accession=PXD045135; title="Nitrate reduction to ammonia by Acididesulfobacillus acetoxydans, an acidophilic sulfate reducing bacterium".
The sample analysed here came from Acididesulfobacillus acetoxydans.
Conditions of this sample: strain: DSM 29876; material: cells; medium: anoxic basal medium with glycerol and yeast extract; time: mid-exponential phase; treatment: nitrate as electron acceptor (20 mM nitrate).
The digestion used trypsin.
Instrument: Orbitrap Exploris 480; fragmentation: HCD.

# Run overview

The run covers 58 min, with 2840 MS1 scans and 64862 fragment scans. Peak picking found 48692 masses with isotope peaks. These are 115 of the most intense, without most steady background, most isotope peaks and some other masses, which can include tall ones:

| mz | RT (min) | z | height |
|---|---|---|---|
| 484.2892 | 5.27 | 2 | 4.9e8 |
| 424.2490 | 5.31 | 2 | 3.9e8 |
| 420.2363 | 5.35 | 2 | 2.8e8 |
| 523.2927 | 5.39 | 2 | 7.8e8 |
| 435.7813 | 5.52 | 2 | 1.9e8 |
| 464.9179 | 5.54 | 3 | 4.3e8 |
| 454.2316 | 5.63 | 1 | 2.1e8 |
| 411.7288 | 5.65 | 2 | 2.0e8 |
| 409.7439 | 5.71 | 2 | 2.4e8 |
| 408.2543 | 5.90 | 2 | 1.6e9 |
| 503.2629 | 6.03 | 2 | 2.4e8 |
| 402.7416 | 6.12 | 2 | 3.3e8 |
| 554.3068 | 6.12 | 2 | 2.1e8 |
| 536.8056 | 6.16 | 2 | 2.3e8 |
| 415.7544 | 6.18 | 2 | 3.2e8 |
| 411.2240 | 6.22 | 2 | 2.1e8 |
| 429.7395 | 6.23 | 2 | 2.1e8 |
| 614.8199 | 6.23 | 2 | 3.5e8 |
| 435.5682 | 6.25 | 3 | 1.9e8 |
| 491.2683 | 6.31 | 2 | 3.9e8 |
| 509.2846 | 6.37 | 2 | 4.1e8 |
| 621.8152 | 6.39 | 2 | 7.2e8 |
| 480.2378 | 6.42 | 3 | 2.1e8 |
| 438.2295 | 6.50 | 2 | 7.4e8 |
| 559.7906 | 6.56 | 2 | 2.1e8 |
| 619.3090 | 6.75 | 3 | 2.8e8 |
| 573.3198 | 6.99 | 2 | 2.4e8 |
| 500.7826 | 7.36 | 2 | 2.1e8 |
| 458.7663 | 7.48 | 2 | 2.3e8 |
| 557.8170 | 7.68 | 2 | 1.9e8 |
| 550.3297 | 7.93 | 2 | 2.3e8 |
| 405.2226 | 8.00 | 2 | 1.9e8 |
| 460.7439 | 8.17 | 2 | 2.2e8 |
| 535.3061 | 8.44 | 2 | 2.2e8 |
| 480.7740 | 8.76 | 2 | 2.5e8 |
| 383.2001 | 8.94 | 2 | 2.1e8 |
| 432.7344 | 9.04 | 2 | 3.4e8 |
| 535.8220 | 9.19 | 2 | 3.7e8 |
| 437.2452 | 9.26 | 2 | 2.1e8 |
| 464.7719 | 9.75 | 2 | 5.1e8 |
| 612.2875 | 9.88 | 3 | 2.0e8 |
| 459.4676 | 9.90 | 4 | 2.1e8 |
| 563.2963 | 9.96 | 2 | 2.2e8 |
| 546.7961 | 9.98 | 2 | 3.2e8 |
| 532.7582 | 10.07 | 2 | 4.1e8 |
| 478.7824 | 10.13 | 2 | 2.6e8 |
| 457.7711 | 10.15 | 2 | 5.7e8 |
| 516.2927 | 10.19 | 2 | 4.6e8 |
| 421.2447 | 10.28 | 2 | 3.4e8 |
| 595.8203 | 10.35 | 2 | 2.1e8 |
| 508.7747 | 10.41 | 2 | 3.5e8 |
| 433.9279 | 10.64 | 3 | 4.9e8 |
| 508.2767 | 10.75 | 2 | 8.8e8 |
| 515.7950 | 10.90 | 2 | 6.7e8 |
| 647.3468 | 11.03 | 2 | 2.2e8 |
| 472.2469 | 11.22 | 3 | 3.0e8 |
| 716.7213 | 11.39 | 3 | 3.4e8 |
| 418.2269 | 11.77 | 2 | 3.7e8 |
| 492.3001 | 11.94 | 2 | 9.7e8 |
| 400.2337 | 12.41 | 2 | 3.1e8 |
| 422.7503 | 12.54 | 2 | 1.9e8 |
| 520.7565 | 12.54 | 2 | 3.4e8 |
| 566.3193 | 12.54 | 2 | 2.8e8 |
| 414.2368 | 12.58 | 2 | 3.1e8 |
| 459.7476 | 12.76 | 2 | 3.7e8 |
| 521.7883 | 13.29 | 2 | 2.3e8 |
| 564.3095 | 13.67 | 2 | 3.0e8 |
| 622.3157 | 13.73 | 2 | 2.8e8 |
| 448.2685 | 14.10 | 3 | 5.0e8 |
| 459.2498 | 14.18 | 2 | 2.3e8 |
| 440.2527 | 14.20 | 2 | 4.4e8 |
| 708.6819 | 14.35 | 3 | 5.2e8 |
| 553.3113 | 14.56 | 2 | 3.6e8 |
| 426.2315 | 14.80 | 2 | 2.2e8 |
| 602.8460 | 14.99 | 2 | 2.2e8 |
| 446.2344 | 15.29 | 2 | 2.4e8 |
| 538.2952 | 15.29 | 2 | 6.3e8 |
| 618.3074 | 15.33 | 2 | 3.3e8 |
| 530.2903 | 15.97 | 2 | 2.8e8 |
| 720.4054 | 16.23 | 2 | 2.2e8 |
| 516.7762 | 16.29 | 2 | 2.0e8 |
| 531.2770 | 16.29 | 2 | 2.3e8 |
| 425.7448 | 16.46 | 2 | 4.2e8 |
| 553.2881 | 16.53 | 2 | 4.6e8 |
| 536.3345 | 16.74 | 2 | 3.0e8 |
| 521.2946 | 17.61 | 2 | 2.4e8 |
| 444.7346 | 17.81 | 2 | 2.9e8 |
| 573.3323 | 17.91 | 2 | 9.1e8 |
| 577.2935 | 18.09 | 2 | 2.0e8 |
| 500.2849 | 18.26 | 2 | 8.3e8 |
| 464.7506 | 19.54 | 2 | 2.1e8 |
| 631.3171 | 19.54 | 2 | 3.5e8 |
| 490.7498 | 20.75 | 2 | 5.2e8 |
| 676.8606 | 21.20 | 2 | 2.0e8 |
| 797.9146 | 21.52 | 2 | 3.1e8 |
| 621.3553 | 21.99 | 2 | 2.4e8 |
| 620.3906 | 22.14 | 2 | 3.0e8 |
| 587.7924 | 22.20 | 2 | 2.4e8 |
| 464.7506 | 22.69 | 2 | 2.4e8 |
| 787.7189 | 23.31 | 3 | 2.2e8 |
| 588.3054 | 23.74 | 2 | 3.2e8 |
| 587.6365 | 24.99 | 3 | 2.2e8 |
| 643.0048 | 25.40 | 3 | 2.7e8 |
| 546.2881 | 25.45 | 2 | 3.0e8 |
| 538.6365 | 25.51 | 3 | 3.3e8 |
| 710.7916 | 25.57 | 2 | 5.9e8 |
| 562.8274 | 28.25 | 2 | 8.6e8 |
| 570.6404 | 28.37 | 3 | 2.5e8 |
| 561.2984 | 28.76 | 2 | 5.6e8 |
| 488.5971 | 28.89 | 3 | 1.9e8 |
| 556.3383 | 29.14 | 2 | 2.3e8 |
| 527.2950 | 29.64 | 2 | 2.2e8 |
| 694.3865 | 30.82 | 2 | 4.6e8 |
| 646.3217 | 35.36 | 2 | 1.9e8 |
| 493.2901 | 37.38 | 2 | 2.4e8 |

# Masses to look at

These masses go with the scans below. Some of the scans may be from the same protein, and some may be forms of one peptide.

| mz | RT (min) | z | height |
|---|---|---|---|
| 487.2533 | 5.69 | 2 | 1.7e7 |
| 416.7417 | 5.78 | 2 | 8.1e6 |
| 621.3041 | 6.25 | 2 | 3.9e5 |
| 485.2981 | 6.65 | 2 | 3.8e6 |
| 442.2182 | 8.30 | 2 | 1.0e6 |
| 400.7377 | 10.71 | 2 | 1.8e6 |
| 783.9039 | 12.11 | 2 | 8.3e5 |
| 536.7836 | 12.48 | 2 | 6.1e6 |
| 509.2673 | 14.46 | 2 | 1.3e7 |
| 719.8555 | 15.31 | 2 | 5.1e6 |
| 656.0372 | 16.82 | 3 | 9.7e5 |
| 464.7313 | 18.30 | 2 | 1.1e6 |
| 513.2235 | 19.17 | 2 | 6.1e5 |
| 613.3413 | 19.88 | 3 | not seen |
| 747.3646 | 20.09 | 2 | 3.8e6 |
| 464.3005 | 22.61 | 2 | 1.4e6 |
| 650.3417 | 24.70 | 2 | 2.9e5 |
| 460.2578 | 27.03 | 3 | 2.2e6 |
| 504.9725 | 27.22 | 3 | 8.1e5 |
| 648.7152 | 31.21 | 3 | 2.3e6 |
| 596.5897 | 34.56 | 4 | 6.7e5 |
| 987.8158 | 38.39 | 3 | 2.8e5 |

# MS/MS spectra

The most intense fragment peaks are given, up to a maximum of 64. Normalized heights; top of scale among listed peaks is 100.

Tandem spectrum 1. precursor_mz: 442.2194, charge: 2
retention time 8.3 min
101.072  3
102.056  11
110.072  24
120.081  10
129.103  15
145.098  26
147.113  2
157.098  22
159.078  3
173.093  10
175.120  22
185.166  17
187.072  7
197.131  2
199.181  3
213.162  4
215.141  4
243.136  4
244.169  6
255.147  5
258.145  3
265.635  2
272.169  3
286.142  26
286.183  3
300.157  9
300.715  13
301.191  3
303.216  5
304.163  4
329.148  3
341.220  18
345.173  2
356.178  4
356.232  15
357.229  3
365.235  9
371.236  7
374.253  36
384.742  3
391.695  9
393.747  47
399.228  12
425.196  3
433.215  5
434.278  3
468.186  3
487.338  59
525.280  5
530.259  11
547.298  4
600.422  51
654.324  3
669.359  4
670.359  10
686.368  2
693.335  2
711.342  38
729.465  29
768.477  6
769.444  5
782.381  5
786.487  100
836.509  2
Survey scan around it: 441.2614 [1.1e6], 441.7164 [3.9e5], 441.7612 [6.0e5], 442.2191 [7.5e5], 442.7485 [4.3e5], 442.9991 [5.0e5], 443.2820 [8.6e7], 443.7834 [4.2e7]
Suggested sequence: TAGESHGPK
Match confidence: 0.95
Protein: Chorismate synthase (aroC, A0A8S0XXA5)
Fragment ions: y7 711.342, a2 145.098, imm(H) 110.072, y1-H2O 129.103, imm(E) 102.056, b2 173.093, y8(2+) 391.695, y2 244.169, y5 525.280, y8 782.381, parent-H2O(2+) 433.215, y7(2+) 356.178, y6 654.324, y3 301.191, y1 147.113, y7-H2O 693.335

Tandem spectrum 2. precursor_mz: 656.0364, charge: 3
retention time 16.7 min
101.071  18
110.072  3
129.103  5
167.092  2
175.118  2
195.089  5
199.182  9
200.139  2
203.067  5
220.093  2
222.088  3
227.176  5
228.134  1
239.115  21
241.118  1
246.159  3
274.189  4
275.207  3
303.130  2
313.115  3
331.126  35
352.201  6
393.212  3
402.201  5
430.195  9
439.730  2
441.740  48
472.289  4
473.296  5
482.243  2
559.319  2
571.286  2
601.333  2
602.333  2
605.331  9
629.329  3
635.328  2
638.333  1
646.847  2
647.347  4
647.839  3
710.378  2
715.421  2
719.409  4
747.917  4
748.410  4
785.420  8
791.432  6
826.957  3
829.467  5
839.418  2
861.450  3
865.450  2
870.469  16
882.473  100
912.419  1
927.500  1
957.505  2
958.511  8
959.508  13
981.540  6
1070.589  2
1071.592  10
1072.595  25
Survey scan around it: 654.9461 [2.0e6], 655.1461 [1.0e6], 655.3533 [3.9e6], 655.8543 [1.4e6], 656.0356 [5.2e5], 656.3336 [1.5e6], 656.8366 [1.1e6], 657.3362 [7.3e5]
Suggested sequence: LLSASGPFGGHLVRPSDKK
Match confidence: 0.90
Protein: Dihydroprymidine dehydrogenase domain II, 4Fe-4S cluster (DEACI_4127, A0A8S0WRH5)
Fragment ions: y17(2+) 870.469, a2 199.182, y15(2+) 791.432, y1-H2O 129.103, b2 227.176, y13(2+) 719.409, y14(2+) 747.917, y16(2+) 826.957, imm(H) 110.072, y2 275.207
Looks chimeric with: SDQVPPEIAEAR/2 at m/z 656.33, with y1 175.118, b2 203.067, y2 246.159, b3 331.126, b4 430.195, y5 559.319, y7 785.420, y8 882.473, y9 981.540

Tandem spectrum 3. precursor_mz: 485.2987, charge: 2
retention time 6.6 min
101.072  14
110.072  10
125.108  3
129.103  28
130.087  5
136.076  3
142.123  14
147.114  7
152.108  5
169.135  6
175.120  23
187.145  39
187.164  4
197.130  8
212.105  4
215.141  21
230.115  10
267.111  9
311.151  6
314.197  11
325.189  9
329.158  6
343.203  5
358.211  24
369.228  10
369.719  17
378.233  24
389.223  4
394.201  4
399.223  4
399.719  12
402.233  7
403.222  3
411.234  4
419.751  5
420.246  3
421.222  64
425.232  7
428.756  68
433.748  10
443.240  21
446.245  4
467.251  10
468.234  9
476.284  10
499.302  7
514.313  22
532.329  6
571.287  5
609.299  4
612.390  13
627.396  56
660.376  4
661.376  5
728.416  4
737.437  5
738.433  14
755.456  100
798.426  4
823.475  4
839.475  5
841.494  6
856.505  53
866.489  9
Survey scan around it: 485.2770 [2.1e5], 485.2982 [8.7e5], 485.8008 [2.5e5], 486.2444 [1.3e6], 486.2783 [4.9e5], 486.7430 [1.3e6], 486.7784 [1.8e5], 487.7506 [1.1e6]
Suggested sequence: LTQLRPGGK
Match confidence: 0.99
Protein: Yijf periplasmic ecs4873 cc1379 signal domain pm0035 (DEACI_1732, A0A8S0VY43)
Fragment ions: y7 755.456, y8(2+) 428.756, y6 627.396, y8 856.505, a2 187.145, y1-H2O 129.103, y4 358.211, y7(2+) 378.233, y5 514.313, b2 215.141, y7-NH3(2+) 369.719, imm(Q) 101.072, y7-NH3 738.433, b5 612.390, int TQ 230.115, b3-H2O 325.189, b2-H2O 197.130, y1 147.114, int TQLR 499.302, y8-NH3 839.475, y8-H2O(2+) 419.751, y1-NH3 130.087, b3 343.203, int PGG 212.105, b8 823.475, y8-NH3(2+) 420.246

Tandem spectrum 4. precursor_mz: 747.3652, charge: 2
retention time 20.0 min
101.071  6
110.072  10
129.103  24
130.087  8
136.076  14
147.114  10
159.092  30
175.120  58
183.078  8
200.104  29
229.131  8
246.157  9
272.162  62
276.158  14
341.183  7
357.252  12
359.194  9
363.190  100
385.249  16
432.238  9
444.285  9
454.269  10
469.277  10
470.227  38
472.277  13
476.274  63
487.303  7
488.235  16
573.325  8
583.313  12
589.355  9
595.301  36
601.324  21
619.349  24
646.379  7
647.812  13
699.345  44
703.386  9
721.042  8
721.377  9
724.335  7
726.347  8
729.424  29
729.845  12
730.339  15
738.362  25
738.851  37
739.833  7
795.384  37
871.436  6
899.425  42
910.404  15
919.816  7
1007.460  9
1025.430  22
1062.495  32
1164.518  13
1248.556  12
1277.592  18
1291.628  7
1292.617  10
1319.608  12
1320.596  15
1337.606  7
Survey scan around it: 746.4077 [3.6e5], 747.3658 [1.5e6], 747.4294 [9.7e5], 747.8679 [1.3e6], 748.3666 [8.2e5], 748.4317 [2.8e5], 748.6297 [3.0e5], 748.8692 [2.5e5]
Suggested sequence: AQLRDDAEYWAR
Match confidence: 0.99
Protein: Chorismate synthase (aroC, A0A8S0XXA5)
Fragment ions: y1 175.120, b6 699.345, b8 899.425, y6 795.384, parent-NH3(2+) 738.851, y4 595.301, b9 1062.495, imm(W) 159.092, b2 200.104, parent-H2O(2+) 738.362, y8 1025.430, y10-NH3 1277.592, y7 910.404, imm(Y) 136.076, y10(2+) 647.812, y9-NH3 1164.518, b11 1319.608, b10 1248.556, y3 432.238, y2 246.157, y2-NH3 229.131, b2-NH3 183.078, y5 724.335, imm(Q) 101.071, a8 871.436

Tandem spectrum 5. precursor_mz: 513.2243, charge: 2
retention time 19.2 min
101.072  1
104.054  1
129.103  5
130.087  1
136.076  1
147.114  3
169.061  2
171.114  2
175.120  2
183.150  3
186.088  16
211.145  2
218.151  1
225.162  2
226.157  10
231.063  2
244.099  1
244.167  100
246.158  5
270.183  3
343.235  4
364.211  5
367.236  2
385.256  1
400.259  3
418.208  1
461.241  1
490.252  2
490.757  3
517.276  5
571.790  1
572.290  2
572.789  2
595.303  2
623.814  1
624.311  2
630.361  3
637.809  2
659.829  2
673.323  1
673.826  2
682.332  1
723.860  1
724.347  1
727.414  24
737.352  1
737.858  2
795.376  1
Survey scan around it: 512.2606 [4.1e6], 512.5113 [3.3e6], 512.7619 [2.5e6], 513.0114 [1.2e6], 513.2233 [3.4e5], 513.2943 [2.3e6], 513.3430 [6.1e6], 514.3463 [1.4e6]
Relative to scan 4, this peptide measures about 468.28 Da lighter. Shared peaks include scan 4's y1, y2, y4, y5 and y6. Shifted by that mass: that scan's b6 to 231.063 (b2 here).
Suggested sequence: DDAEYWAR
Match confidence: 0.90
Protein: Chorismate synthase (aroC, A0A8S0XXA5)
Fragment ions: y2 246.158, y4 595.303, b2 231.063, y1 175.120, y5 724.347, y6 795.376, imm(Y) 136.076
Looks chimeric with: ANIPIVGDAR/2 at m/z 513.29, with b2 186.088, y4 418.208, y5 517.276, y6 630.361, y7 727.414

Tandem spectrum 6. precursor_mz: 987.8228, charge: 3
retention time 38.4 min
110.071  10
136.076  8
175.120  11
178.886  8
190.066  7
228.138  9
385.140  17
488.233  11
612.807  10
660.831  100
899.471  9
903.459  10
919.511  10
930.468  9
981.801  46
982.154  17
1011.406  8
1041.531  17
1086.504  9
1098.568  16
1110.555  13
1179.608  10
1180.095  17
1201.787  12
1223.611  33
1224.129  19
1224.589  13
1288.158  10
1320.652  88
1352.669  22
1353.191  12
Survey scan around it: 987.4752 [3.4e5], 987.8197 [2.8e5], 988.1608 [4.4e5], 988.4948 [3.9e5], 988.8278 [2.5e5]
Suggested sequence: EGESLGGIMEVQALNLPPGLGSHAQWDR
Match confidence: 0.60
Protein: Chorismate synthase (aroC, A0A8S0XXA5), if the peptide is right
Fragment ions: y12(2+) 660.831, y12 1320.652, parent-H2O(3+) 981.801, y11 1223.611, parent-NH3(3+) 982.154, b4-H2O 385.140, y1 175.120, b24(2+) 1179.608, imm(H) 110.071, y17(2+) 930.468, int VQ 228.138

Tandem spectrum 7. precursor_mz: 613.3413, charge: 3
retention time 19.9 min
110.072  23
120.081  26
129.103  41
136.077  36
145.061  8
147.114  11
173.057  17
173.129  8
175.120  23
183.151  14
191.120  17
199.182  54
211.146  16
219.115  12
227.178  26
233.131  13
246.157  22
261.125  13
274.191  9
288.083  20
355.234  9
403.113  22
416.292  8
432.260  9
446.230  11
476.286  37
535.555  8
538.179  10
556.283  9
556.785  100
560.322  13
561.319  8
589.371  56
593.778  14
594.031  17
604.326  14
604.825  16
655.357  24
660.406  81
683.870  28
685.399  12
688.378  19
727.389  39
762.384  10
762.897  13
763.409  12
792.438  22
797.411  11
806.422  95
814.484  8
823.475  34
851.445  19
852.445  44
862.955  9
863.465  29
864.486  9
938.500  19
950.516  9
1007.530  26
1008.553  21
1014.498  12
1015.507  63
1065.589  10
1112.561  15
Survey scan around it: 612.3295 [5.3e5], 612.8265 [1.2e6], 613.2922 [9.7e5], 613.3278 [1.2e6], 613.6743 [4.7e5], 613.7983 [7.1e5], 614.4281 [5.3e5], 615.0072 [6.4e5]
Relative to scan 2, the neutral mass is about 128.09 Da lighter. Shared peaks include that scan's b2. Moved by the same mass, divided by the ion's charge: that scan's y13(2+) to 655.357 (y12(2+) here), y14(2+) to 683.870 (y13(2+) here), y15(2+) to 727.389 (y14(2+) here), y16(2+) to 762.897 (y15(2+) here), y17(2+) to 806.422 (y16(2+) here).
Suggested sequence: LLSASGPFGGHLVRPSDK
Match confidence: 0.99
Protein: Dihydroprymidine dehydrogenase domain II, 4Fe-4S cluster (DEACI_4127, A0A8S0WRH5)
Fragment ions: y16(2+) 806.422, a2 199.182, y1-H2O 129.103, y14(2+) 727.389, y13(2+) 683.870, imm(F) 120.081, b2 227.178, y12(2+) 655.357, imm(H) 110.072, y9 1008.553, b14-NH3(2+) 688.378, y15(2+) 762.897, y16-H2O(2+) 797.411, y1 147.114, y4 446.230, y10 1065.589, y17(2+) 862.955, y7 814.484
Looks chimeric with: DGDDYALTTVR/2 at m/z 613.29, with b2 173.057, y1 175.120, y2 274.191, b3 288.083, b4 403.113, y4 476.286, y5 589.371, y6 660.406, y7 823.475, y8 938.500

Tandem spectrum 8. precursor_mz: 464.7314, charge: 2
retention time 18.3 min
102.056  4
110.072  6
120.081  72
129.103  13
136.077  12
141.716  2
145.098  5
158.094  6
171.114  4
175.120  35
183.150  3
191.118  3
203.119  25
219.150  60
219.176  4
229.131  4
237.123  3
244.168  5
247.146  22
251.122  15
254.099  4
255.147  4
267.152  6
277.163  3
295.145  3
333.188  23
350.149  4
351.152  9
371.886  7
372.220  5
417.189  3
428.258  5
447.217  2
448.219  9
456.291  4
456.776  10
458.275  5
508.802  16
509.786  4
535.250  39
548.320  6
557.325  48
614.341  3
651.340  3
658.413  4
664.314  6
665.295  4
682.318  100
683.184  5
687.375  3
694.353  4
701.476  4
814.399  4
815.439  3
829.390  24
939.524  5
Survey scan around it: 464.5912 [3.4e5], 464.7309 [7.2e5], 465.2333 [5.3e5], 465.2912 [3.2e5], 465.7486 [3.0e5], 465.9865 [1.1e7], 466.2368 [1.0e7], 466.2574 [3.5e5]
Suggested sequence: VFFSDTGR
Match confidence: 0.99
Protein: Yijf periplasmic ecs4873 cc1379 signal domain pm0035 (DEACI_1732, A0A8S0VY43)
Fragment ions: y6 682.318, imm(F) 120.081, a2 219.150, y5 535.250, y1 175.120, y7 829.390, y3 333.188, b2 247.146, y4 448.219, y6-H2O 664.314, int FF-CO 267.152, y1-NH3 158.094, y6-NH3 665.295, b2-H2O 229.131, int FF 295.145

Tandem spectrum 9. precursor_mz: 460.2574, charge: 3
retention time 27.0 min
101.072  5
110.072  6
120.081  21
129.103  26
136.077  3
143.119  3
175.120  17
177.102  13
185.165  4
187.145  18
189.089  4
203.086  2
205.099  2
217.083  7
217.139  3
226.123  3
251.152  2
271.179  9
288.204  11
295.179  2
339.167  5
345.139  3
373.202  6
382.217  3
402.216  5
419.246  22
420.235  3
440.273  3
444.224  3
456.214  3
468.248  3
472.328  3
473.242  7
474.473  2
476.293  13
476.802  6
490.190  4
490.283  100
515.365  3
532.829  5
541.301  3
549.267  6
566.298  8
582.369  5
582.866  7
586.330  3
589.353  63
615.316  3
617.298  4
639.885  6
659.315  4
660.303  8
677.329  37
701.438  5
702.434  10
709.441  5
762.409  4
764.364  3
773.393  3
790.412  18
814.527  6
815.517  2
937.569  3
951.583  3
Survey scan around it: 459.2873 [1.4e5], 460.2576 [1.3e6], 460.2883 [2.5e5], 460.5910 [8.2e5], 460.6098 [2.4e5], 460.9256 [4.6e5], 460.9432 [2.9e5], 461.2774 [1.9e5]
Suggested sequence: GFKSEQIVAMLR
Match confidence: 0.99
Protein: Dihydroprymidine dehydrogenase domain II, 4Fe-4S cluster (DEACI_4127, A0A8S0WRH5)
Fragment ions: y4 490.283, y5 589.353, b6 677.329, y3 419.246, imm(F) 120.081, b7 790.412, y1 175.120, a2 177.102, y2 288.204, y6 702.434, y2-NH3 271.179, b6-NH3 660.303, int SE 217.083, b5 549.267, imm(Q) 101.072, b4-H2O 402.216, b6(2+) 339.167, b6-H2O 659.315, int SE-CO 189.089, b7-NH3 773.393, int SEQ 345.139, b2 205.099, y5(2+) 295.179, int AM 203.086

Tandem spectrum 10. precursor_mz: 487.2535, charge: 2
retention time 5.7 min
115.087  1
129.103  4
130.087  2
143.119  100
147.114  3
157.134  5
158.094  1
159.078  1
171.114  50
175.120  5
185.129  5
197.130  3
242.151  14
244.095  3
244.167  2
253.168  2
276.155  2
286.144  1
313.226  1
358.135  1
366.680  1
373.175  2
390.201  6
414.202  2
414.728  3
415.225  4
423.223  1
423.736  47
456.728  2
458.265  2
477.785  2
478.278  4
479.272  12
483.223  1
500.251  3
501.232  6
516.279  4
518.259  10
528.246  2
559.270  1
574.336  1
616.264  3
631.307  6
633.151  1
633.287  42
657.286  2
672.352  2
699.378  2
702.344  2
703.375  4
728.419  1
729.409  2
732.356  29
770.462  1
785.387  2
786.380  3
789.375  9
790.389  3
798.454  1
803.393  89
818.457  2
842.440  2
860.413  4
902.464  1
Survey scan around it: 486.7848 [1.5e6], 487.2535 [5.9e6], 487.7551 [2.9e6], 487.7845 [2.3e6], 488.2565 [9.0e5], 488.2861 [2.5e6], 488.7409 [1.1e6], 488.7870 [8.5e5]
Suggested sequence: AVAVDQNEK
Match confidence: 0.99
Protein: Dihydroprymidine dehydrogenase domain II, 4Fe-4S cluster (DEACI_4127, A0A8S0WRH5)
Fragment ions: a2 143.119, y7 803.393, b2 171.114, y5 633.287, y6 732.356, b3 242.151, y4 518.259, y3 390.201, y4-NH3 501.232, y1-H2O 129.103, y1 147.114, y4-H2O 500.251, y5-NH3 616.264, int DQ 244.095, int AVDQ 414.202, y7-H2O 785.387, y3-NH3 373.175, y2 276.155, y1-NH3 130.087, y8 902.464, y6(2+) 366.680, int AVD 286.144, int DQN 358.135

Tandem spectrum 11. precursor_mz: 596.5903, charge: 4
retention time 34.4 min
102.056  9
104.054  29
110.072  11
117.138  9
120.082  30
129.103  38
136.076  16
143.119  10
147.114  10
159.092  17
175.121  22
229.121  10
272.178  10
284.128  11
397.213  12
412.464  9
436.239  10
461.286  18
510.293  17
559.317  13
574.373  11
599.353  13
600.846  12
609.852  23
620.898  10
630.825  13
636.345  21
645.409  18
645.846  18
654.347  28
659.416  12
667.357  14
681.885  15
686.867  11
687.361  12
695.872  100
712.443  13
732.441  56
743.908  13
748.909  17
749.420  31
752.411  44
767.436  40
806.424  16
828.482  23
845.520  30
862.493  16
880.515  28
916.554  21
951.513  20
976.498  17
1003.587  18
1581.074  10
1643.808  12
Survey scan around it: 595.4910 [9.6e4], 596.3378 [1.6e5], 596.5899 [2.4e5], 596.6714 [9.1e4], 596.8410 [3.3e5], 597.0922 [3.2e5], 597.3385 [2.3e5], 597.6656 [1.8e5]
Suggested sequence: EKPDALLILGDTNSALSAISAKR
Match confidence: 0.99
Protein: UDP-N-acetylglucosamine 2-epimerase (DEACI_2087, A0A8S0X1H9)
Fragment ions: y14(2+) 695.872, y7 732.441, y15(2+) 752.411, b7 767.436, b7-H2O 749.420, y8 845.520, b6 654.347, b8 880.515, y8-NH3 828.482, y12(2+) 609.852, y1 175.121, b6-H2O 636.345, y9 916.554, y10 1003.587, y4 461.286, y6 645.409, int PDALL 510.293, b8-H2O 862.493, y13(2+) 667.357, y11(2+) 559.317, y15-NH3(2+) 743.908, y12-H2O(2+) 600.846, int PDAL 397.213, y14-NH3(2+) 687.361, y14-H2O(2+) 686.867, y5 574.373, a1 102.056

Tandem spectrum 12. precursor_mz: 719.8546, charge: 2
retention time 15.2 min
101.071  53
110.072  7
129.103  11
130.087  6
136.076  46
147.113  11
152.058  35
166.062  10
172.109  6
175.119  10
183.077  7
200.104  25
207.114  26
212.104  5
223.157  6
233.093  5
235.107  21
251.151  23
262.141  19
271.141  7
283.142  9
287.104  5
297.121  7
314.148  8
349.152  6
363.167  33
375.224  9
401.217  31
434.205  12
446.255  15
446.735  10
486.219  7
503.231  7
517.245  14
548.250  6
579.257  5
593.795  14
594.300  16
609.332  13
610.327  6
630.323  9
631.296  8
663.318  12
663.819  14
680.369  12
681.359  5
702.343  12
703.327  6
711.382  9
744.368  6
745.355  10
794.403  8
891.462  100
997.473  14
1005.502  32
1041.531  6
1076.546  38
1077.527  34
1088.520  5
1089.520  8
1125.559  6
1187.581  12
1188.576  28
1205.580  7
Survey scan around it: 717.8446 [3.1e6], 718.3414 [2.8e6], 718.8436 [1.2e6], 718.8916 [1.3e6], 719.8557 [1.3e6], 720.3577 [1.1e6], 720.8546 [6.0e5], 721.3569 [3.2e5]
Suggested sequence: YAQANPNAYAIDK
Match confidence: 0.99
Protein: Dihydroprymidine dehydrogenase domain II, 4Fe-4S cluster (DEACI_4127, A0A8S0WRH5)
Fragment ions: y8 891.462, imm(Q) 101.071, imm(Y) 136.076, y10 1076.546, b3 363.167, y9 1005.502, a2 207.114, int AQ 200.104, b2 235.107, y2 262.141, y11-NH3(2+) 594.300, y4 446.255, int PNAYA 517.245, y11-H2O(2+) 593.795, y5 609.332, y6 680.369, b4 434.205, y11-NH3 1187.581, y1-H2O 129.103, y1 147.113, int PNAYAI 630.323, y3 375.224, int ANP 283.142, int QAN 314.148, y7 794.403, int AQA 271.141, b5 548.250, y1-NH3 130.087, int NAY 349.152, int AQ-CO 172.109, int NP 212.104

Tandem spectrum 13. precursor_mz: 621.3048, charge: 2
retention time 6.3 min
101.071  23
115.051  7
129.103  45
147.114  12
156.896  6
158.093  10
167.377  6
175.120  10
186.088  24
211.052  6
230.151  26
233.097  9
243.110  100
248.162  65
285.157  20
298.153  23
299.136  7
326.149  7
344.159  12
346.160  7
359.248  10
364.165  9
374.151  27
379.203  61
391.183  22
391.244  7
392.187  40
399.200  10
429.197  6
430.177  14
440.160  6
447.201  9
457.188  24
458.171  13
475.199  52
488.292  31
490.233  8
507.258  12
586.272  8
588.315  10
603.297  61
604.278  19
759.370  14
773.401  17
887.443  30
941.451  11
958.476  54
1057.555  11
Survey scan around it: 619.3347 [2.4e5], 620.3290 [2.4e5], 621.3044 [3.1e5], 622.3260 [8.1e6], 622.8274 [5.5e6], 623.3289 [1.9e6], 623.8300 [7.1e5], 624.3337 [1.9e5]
Suggested sequence: no confident match

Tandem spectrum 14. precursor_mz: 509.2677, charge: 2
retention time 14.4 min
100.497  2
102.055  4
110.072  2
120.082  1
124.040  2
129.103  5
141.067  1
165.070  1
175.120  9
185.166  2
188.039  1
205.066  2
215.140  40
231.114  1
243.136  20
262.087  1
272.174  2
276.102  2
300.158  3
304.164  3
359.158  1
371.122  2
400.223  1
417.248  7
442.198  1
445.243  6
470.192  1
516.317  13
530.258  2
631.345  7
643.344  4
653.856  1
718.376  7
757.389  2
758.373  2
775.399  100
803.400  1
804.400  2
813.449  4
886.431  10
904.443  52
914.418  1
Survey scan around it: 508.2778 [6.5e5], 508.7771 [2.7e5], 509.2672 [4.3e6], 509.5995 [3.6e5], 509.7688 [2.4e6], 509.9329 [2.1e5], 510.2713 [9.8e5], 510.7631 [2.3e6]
Suggested sequence: IEGSDVLER
Match confidence: 0.99
Protein: UDP-N-acetylglucosamine 2-epimerase (DEACI_2087, A0A8S0X1H9)
Fragment ions: y7 775.399, y8 904.443, a2 215.140, b2 243.136, y4 516.317, y8-H2O 886.431, y1 175.120, y3 417.248, y6 718.376, y5 631.345, imm(E) 102.055, y2 304.164, b3 300.158, y7-H2O 757.389, y7-NH3 758.373, int GSDV 359.158, y3-NH3 400.223
Looks chimeric with: GM(+15.99)GILEEPR/2 at m/z 509.26, with b2 205.066, b3 262.087, y2 272.174, y4 530.258, y5 643.344, y7 813.449

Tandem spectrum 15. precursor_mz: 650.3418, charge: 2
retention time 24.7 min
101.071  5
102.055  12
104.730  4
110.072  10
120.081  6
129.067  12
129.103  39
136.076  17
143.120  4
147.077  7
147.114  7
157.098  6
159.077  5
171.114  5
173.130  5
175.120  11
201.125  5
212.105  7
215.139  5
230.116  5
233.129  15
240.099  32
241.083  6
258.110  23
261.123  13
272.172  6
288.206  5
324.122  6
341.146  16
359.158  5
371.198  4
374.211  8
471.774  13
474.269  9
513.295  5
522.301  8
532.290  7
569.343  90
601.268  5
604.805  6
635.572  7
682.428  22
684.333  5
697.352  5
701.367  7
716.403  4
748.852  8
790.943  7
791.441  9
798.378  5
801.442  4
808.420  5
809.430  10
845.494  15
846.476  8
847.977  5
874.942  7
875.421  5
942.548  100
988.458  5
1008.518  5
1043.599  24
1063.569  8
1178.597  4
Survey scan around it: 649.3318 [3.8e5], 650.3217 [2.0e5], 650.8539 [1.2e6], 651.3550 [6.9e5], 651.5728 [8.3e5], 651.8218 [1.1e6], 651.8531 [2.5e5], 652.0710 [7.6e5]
Suggested sequence: LGAEEVTVYYR
Match confidence: 0.90
Protein: Dihydroprymidine dehydrogenase domain II, 4Fe-4S cluster (DEACI_4127, A0A8S0WRH5)
Fragment ions: imm(Y) 136.076, imm(E) 102.055, y1 175.120, y5 701.367, y5-NH3 684.333, b2 171.114, a2 143.120, b4 371.198
Looks chimeric with: EQTPYLPLSPR/2 at m/z 650.85, with b2 258.110, y2 272.172, b3 359.158, y5 569.343, y6 682.428, y7 845.494

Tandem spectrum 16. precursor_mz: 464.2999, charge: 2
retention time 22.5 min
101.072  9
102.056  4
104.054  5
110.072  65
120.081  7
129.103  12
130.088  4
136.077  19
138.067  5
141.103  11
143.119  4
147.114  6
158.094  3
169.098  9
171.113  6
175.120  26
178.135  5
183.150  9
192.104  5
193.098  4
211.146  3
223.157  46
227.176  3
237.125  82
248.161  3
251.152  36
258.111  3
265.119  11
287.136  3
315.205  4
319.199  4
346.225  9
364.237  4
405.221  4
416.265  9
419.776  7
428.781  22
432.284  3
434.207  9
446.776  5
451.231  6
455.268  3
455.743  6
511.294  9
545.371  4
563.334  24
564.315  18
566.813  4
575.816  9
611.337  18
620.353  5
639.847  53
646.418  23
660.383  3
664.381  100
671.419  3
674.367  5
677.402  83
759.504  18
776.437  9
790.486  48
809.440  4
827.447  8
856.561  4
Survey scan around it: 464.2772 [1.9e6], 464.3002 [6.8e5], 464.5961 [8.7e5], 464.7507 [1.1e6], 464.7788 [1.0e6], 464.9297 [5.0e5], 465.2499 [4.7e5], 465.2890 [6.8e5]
Suggested sequence: APLTLLATK
Match confidence: 0.90
Protein: Molybdopterin oxidoreductase Fe4S4 domain protein (DEACI_0349, A0A8S0WQ91)
Fragment ions: y6 646.418, y8(2+) 428.781, y7 759.504, y1-H2O 129.103, a2 141.103, b2 169.098, y8-H2O(2+) 419.776, y1 147.114, y5 545.371, y8 856.561, y1-NH3 130.088, y3 319.199, y4 432.284, y2 248.161
Looks chimeric with: HLLIFER/2 at m/z 464.28, with y1 175.120, b2 251.152, b3 364.237, y3 451.231, y4 564.315, y5 677.402, y6 790.486

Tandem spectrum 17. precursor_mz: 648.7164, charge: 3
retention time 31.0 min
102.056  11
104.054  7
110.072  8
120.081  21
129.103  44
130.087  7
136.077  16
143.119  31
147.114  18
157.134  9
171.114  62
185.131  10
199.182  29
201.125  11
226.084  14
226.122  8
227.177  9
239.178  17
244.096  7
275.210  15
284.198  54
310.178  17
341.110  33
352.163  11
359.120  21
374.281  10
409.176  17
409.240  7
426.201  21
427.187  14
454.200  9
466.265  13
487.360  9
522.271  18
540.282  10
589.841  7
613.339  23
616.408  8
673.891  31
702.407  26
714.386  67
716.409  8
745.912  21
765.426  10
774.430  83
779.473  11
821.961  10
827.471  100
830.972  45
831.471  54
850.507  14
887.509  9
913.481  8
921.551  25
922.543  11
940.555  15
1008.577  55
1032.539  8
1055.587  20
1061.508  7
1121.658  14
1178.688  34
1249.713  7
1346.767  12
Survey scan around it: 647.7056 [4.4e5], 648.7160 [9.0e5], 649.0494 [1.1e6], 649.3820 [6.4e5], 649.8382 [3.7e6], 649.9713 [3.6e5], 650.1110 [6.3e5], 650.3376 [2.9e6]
Suggested sequence: VAIIGSGPAGLSAAYELVKK
Match confidence: 0.99
Protein: Dihydroprymidine dehydrogenase domain II, 4Fe-4S cluster (DEACI_4127, A0A8S0WRH5)
Fragment ions: y16(2+) 774.430, b2 171.114, y9 1008.577, b3 284.198, y17(2+) 13C 831.471, y17(2+) 830.972, y1-H2O 129.103, y11 1178.688, y13(2+) 673.891, a2 143.119, int II-CO 199.182, y14(2+) 702.407, y8 921.551, y15(2+) 745.912, y1 147.114, imm(Y) 136.077, y2 275.210, y7 850.507, y10 1121.658, y13 1346.767, y6 779.473, int LS 201.125, imm(E) 102.056, y16-H2O(2+) 765.426, y17-H2O(2+) 821.961, y3 374.281, int AI 185.131, y4 487.360, int II 227.177, int AI-CO 157.134, y18(2+) 887.509, y5 616.408, int GPA 226.122, y12 1249.713, y1-NH3 130.087, y11(2+) 589.841

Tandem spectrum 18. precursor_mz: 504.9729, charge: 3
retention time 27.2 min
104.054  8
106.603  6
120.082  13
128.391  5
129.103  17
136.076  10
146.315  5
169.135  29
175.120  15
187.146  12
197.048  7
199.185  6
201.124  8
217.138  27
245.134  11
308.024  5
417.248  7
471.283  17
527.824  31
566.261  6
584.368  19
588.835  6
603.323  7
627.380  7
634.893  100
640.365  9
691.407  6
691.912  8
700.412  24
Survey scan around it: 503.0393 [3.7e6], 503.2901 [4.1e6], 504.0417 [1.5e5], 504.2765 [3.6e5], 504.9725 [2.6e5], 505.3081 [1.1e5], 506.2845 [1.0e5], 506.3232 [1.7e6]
Suggested sequence: LMTILGTRPEIIR
Match confidence: 0.99
Protein: UDP-N-acetylglucosamine 2-epimerase (DEACI_2087, A0A8S0X1H9)
Fragment ions: y11(2+) 634.893, y9(2+) 527.824, a2 217.138, y12(2+) 700.412, y10(2+) 584.368, y8(2+) 471.283, y1 175.120, b2 245.134, y12-H2O(2+) 13C 691.912, imm(M) 104.054, y5 627.380, y12-H2O(2+) 691.407

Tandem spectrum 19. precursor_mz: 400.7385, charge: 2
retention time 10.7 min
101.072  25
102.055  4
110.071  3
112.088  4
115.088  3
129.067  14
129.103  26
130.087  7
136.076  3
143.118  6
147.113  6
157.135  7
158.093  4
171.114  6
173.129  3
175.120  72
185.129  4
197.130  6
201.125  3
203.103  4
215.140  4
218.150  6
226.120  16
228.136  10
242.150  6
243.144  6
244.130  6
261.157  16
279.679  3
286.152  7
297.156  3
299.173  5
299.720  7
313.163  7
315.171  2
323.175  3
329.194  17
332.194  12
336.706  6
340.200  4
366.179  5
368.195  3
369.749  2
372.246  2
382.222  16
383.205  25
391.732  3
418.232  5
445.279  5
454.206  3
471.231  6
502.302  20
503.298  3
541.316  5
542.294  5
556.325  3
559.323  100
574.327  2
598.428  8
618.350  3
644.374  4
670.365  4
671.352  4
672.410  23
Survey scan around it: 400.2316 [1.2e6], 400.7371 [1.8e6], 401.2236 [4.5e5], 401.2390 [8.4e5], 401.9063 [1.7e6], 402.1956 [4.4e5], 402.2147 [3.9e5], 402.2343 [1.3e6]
Suggested sequence: GALGGLANK
Match confidence: 0.99
Protein: Dihydroprymidine dehydrogenase domain II, 4Fe-4S cluster (DEACI_4127, A0A8S0WRH5)
Fragment ions: y6 559.323, y1-H2O 129.103, a2 101.072, y7 672.410, y5 502.302, y2 261.157, b2 129.067, y3 332.194, int LGG 228.136, y1-NH3 130.087, int AL-CO 157.135, y1 147.113, y7(2+) 336.706, b3 242.150, y2-NH3 244.130, int LG 171.114, int LG-CO 143.118, y5-NH3(2+) 243.144, b4 299.173, y4 445.279, y6-NH3 542.294, int AL 185.129, parent-H2O(2+) 391.732, y3-NH3 315.171

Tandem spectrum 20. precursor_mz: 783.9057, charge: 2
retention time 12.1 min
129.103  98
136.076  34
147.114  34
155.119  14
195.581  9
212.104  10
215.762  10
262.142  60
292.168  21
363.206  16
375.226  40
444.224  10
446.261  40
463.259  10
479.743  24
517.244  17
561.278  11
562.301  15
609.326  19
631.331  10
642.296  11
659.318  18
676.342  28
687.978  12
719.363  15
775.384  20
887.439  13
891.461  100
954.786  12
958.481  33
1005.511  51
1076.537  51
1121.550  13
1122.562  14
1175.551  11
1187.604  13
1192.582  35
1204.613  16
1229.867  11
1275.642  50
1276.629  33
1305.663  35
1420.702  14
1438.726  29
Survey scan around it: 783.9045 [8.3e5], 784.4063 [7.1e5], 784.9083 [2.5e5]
Compared with scan 12, this peptide measures about 128.10 Da heavier. The peaks in common include that scan's y1, y2, y3, y4, y5, y8, y9 and y10. Shifted by that mass: that scan's b2 to 363.206 (b3 here), b4 to 562.301 (b5 here), b5 to 676.342 (b6 here).
Suggested sequence: KYAQANPNAYAIDK
Match confidence: 0.99
Protein: Dihydroprymidine dehydrogenase domain II, 4Fe-4S cluster (DEACI_4127, A0A8S0WRH5)
Fragment ions: y8 891.461, y1-H2O 129.103, y2 262.142, y9 1005.511, y10 1076.537, y12 1275.642, y3 375.226, y4 446.261, b12 1305.663, b11 1192.582, y1 147.114, imm(Y) 136.076, b9 958.481, y13 1438.726, b6 676.342, b9(2+) 479.743, b2 292.168, parent-NH3(2+) 775.384, y5 609.326, b6-NH3 659.318, int PNAYA 517.244, b3 363.206, y11 1204.613, b5 562.301, b10 13C 1122.562, b13 1420.702, b8 887.439, b10 1121.550, b11-NH3 1175.551, b10(2+) 561.278, int NP 212.104, b8(2+) 444.224

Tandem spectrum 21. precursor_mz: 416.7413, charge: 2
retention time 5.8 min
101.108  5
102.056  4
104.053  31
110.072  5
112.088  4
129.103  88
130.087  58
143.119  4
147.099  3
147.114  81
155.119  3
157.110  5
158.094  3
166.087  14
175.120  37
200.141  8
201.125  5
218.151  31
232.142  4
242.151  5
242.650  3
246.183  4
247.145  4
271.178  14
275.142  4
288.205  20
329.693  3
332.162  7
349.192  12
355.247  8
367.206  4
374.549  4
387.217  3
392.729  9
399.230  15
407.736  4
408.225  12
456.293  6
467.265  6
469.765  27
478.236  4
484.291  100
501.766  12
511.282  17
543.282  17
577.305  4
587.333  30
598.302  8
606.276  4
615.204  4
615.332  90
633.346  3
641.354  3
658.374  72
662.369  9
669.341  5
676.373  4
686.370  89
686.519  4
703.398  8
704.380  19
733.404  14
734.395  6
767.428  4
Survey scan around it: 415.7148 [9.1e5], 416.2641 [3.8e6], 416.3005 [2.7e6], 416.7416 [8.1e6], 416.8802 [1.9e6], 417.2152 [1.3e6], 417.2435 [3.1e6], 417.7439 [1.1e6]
Suggested sequence: RVVEMAK
Match confidence: 0.99
Protein: Dihydroprymidine dehydrogenase domain II, 4Fe-4S cluster (DEACI_4127, A0A8S0WRH5)
Fragment ions: b4 484.291, b5 615.332, b6 686.370, y1-H2O 129.103, y1 147.114, a6 658.374, y1-NH3 130.087, imm(M) 104.053, y2 218.151, a5 587.333, y3 349.192, parent-NH3(2+) 408.225, y2-H2O 200.141, b5-NH3 598.302, b3 355.247, y3-NH3 332.162, a4 456.293, b4-NH3 467.265, imm(K) 101.108, b6-NH3 669.341, y2-NH3 201.125, parent-H2O(2+) 407.736, imm(E) 102.056, y5 577.305, imm(R-NH3) 112.088, y6 676.373, y4 478.236, b4(2+) 242.650

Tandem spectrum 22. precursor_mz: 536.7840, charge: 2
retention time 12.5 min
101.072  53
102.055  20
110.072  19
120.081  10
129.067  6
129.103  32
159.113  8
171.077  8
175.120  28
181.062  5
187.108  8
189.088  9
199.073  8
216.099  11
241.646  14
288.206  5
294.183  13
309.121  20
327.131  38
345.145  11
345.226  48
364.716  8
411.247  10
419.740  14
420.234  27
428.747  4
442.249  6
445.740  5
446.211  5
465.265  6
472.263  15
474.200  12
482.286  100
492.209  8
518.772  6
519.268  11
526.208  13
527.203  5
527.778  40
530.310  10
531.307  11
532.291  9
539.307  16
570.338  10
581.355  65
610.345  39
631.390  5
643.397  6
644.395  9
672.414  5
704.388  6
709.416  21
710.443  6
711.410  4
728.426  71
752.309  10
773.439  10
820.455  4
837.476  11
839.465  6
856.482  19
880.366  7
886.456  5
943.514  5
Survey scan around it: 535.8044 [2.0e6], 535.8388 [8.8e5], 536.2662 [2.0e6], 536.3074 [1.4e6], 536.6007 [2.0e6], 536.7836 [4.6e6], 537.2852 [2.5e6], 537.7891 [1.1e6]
Suggested sequence: ESQFVHGLR
Match confidence: 0.99
Protein: Acetylglutamate kinase (argB, A0A8S0XVE9)
Fragment ions: y4 482.286, y6 728.426, y5 581.355, imm(Q) 101.072, y3 345.226, parent-H2O(2+) 527.778, b3-H2O 327.131, y1 175.120, y7-NH3(2+) 420.234, a1 102.055, y7 856.482, imm(H) 110.072, y8(2+) 472.263, y4(2+) 241.646, b4-H2O 474.200, b3 345.145, int SQ 216.099, imm(F) 120.081, a2 189.088, b2-H2O 199.073, y6(2+) 364.716, b4 492.209, y7-NH3 839.465, y4-NH3 465.265, y2 288.206, y8 943.514, y7(2+) 428.747

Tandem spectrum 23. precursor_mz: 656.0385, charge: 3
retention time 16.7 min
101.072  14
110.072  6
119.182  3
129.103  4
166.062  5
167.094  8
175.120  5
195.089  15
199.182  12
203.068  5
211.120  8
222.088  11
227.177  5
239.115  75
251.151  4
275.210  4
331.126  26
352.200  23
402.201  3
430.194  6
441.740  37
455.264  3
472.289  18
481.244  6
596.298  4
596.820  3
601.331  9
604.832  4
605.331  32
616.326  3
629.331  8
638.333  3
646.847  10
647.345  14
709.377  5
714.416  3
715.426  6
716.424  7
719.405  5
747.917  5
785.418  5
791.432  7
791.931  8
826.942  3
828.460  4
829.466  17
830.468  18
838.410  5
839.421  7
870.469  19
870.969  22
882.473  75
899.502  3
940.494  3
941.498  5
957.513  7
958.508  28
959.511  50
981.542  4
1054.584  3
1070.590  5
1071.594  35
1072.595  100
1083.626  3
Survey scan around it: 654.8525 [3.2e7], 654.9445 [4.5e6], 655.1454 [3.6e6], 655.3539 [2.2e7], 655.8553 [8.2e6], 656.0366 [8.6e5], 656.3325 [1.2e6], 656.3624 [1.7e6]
The same precursor as scan 2 and at about the same time. The peaks in common include that scan's b2, y2, y13(2+), y14(2+), y15(2+) and y17(2+).
Suggested sequence: LLSASGPFGGHLVRPSDKK
Match confidence: 0.90
Protein: Dihydroprymidine dehydrogenase domain II, 4Fe-4S cluster (DEACI_4127, A0A8S0WRH5)
Fragment ions: y17(2+) 13C 870.969, y17(2+) 870.469, a2 199.182, y15(2+) 13C 791.931, y15(2+) 791.432, imm(H) 110.072, b2 227.177, y13(2+) 719.405, y14(2+) 747.917, y1-H2O 129.103, y2 275.210
Looks chimeric with: THLENLEPLSR/2 at m/z 654.85, with y1 175.120, b2 239.115, b3 352.200, y4 472.289, b4 481.244, y5 601.331, y6 714.416, y7 828.460, y9 1070.590

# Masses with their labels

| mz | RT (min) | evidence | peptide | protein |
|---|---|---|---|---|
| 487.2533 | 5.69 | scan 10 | AVAVDQNEK | Dihydroprymidine dehydrogenase domain II, 4Fe-4S cluster (A0A8S0WRH5) |
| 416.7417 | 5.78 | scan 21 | RVVEMAK | Dihydroprymidine dehydrogenase domain II, 4Fe-4S cluster (A0A8S0WRH5) |
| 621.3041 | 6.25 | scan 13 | unknown | - |
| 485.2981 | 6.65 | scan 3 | LTQLRPGGK | Yijf periplasmic ecs4873 cc1379 signal domain pm0035 (A0A8S0VY43) |
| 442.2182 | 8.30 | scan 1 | TAGESHGPK | aroC |
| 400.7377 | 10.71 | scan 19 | GALGGLANK | Dihydroprymidine dehydrogenase domain II, 4Fe-4S cluster (A0A8S0WRH5) |
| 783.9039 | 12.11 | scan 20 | KYAQANPNAYAIDK | Dihydroprymidine dehydrogenase domain II, 4Fe-4S cluster (A0A8S0WRH5) |
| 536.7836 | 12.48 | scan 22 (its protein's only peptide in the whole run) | ESQFVHGLR | argB (rests on one peptide) |
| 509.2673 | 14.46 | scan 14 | IEGSDVLER | UDP-N-acetylglucosamine 2-epimerase (A0A8S0X1H9) |
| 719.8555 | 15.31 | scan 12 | YAQANPNAYAIDK | Dihydroprymidine dehydrogenase domain II, 4Fe-4S cluster (A0A8S0WRH5) |
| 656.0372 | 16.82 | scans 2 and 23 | LLSASGPFGGHLVRPSDKK | Dihydroprymidine dehydrogenase domain II, 4Fe-4S cluster (A0A8S0WRH5) |
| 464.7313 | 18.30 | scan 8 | VFFSDTGR | Yijf periplasmic ecs4873 cc1379 signal domain pm0035 (A0A8S0VY43) |
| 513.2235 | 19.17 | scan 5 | DDAEYWAR | aroC |
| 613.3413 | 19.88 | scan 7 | LLSASGPFGGHLVRPSDK | Dihydroprymidine dehydrogenase domain II, 4Fe-4S cluster (A0A8S0WRH5) |
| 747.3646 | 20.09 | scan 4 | AQLRDDAEYWAR | aroC |
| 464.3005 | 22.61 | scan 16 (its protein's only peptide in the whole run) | APLTLLATK | Molybdopterin oxidoreductase Fe4S4 domain protein (A0A8S0WQ91) (rests on one peptide) |
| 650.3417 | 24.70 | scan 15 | LGAEEVTVYYR | Dihydroprymidine dehydrogenase domain II, 4Fe-4S cluster (A0A8S0WRH5) |
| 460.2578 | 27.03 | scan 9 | GFKSEQIVAMLR | Dihydroprymidine dehydrogenase domain II, 4Fe-4S cluster (A0A8S0WRH5) |
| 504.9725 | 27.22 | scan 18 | LMTILGTRPEIIR | UDP-N-acetylglucosamine 2-epimerase (A0A8S0X1H9) |
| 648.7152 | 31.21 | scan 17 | VAIIGSGPAGLSAAYELVKK | Dihydroprymidine dehydrogenase domain II, 4Fe-4S cluster (A0A8S0WRH5) |
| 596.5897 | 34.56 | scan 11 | EKPDALLILGDTNSALSAISAKR | UDP-N-acetylglucosamine 2-epimerase (A0A8S0X1H9) |
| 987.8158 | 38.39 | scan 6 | EGESLGGIMEVQALNLPPGLGSHAQWDR (uncertain) | aroC, if the peptide is right |

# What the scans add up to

- Scans 1, 4 and 5: 3 peptides of Chorismate synthase (aroC, A0A8S0XXA5). These scans cover residues 5-13 and 166-177 of its 382 residues. Scan 6 may belong here too.
- Scans 2, 7, 9, 10, 12, 15, 17, 19, 20, 21 and 23: 10 peptides of Dihydroprymidine dehydrogenase domain II, 4Fe-4S cluster (DEACI_4127, A0A8S0WRH5). These scans cover residues 145-158, 252-271, 402-412, 692-710, 941-947, 1092-1100, 1421-1429 and 1457-1468 of its 1471 residues.
- Scans 3 and 8: 2 peptides of Yijf periplasmic ecs4873 cc1379 signal domain pm0035 (DEACI_1732, A0A8S0VY43). These scans cover residues 130-137 and 201-209 of its 214 residues.
- Scans 11, 14 and 18: 3 peptides of UDP-N-acetylglucosamine 2-epimerase (DEACI_2087, A0A8S0X1H9). These scans cover residues 6-18, 87-109 and 183-191 of its 375 residues.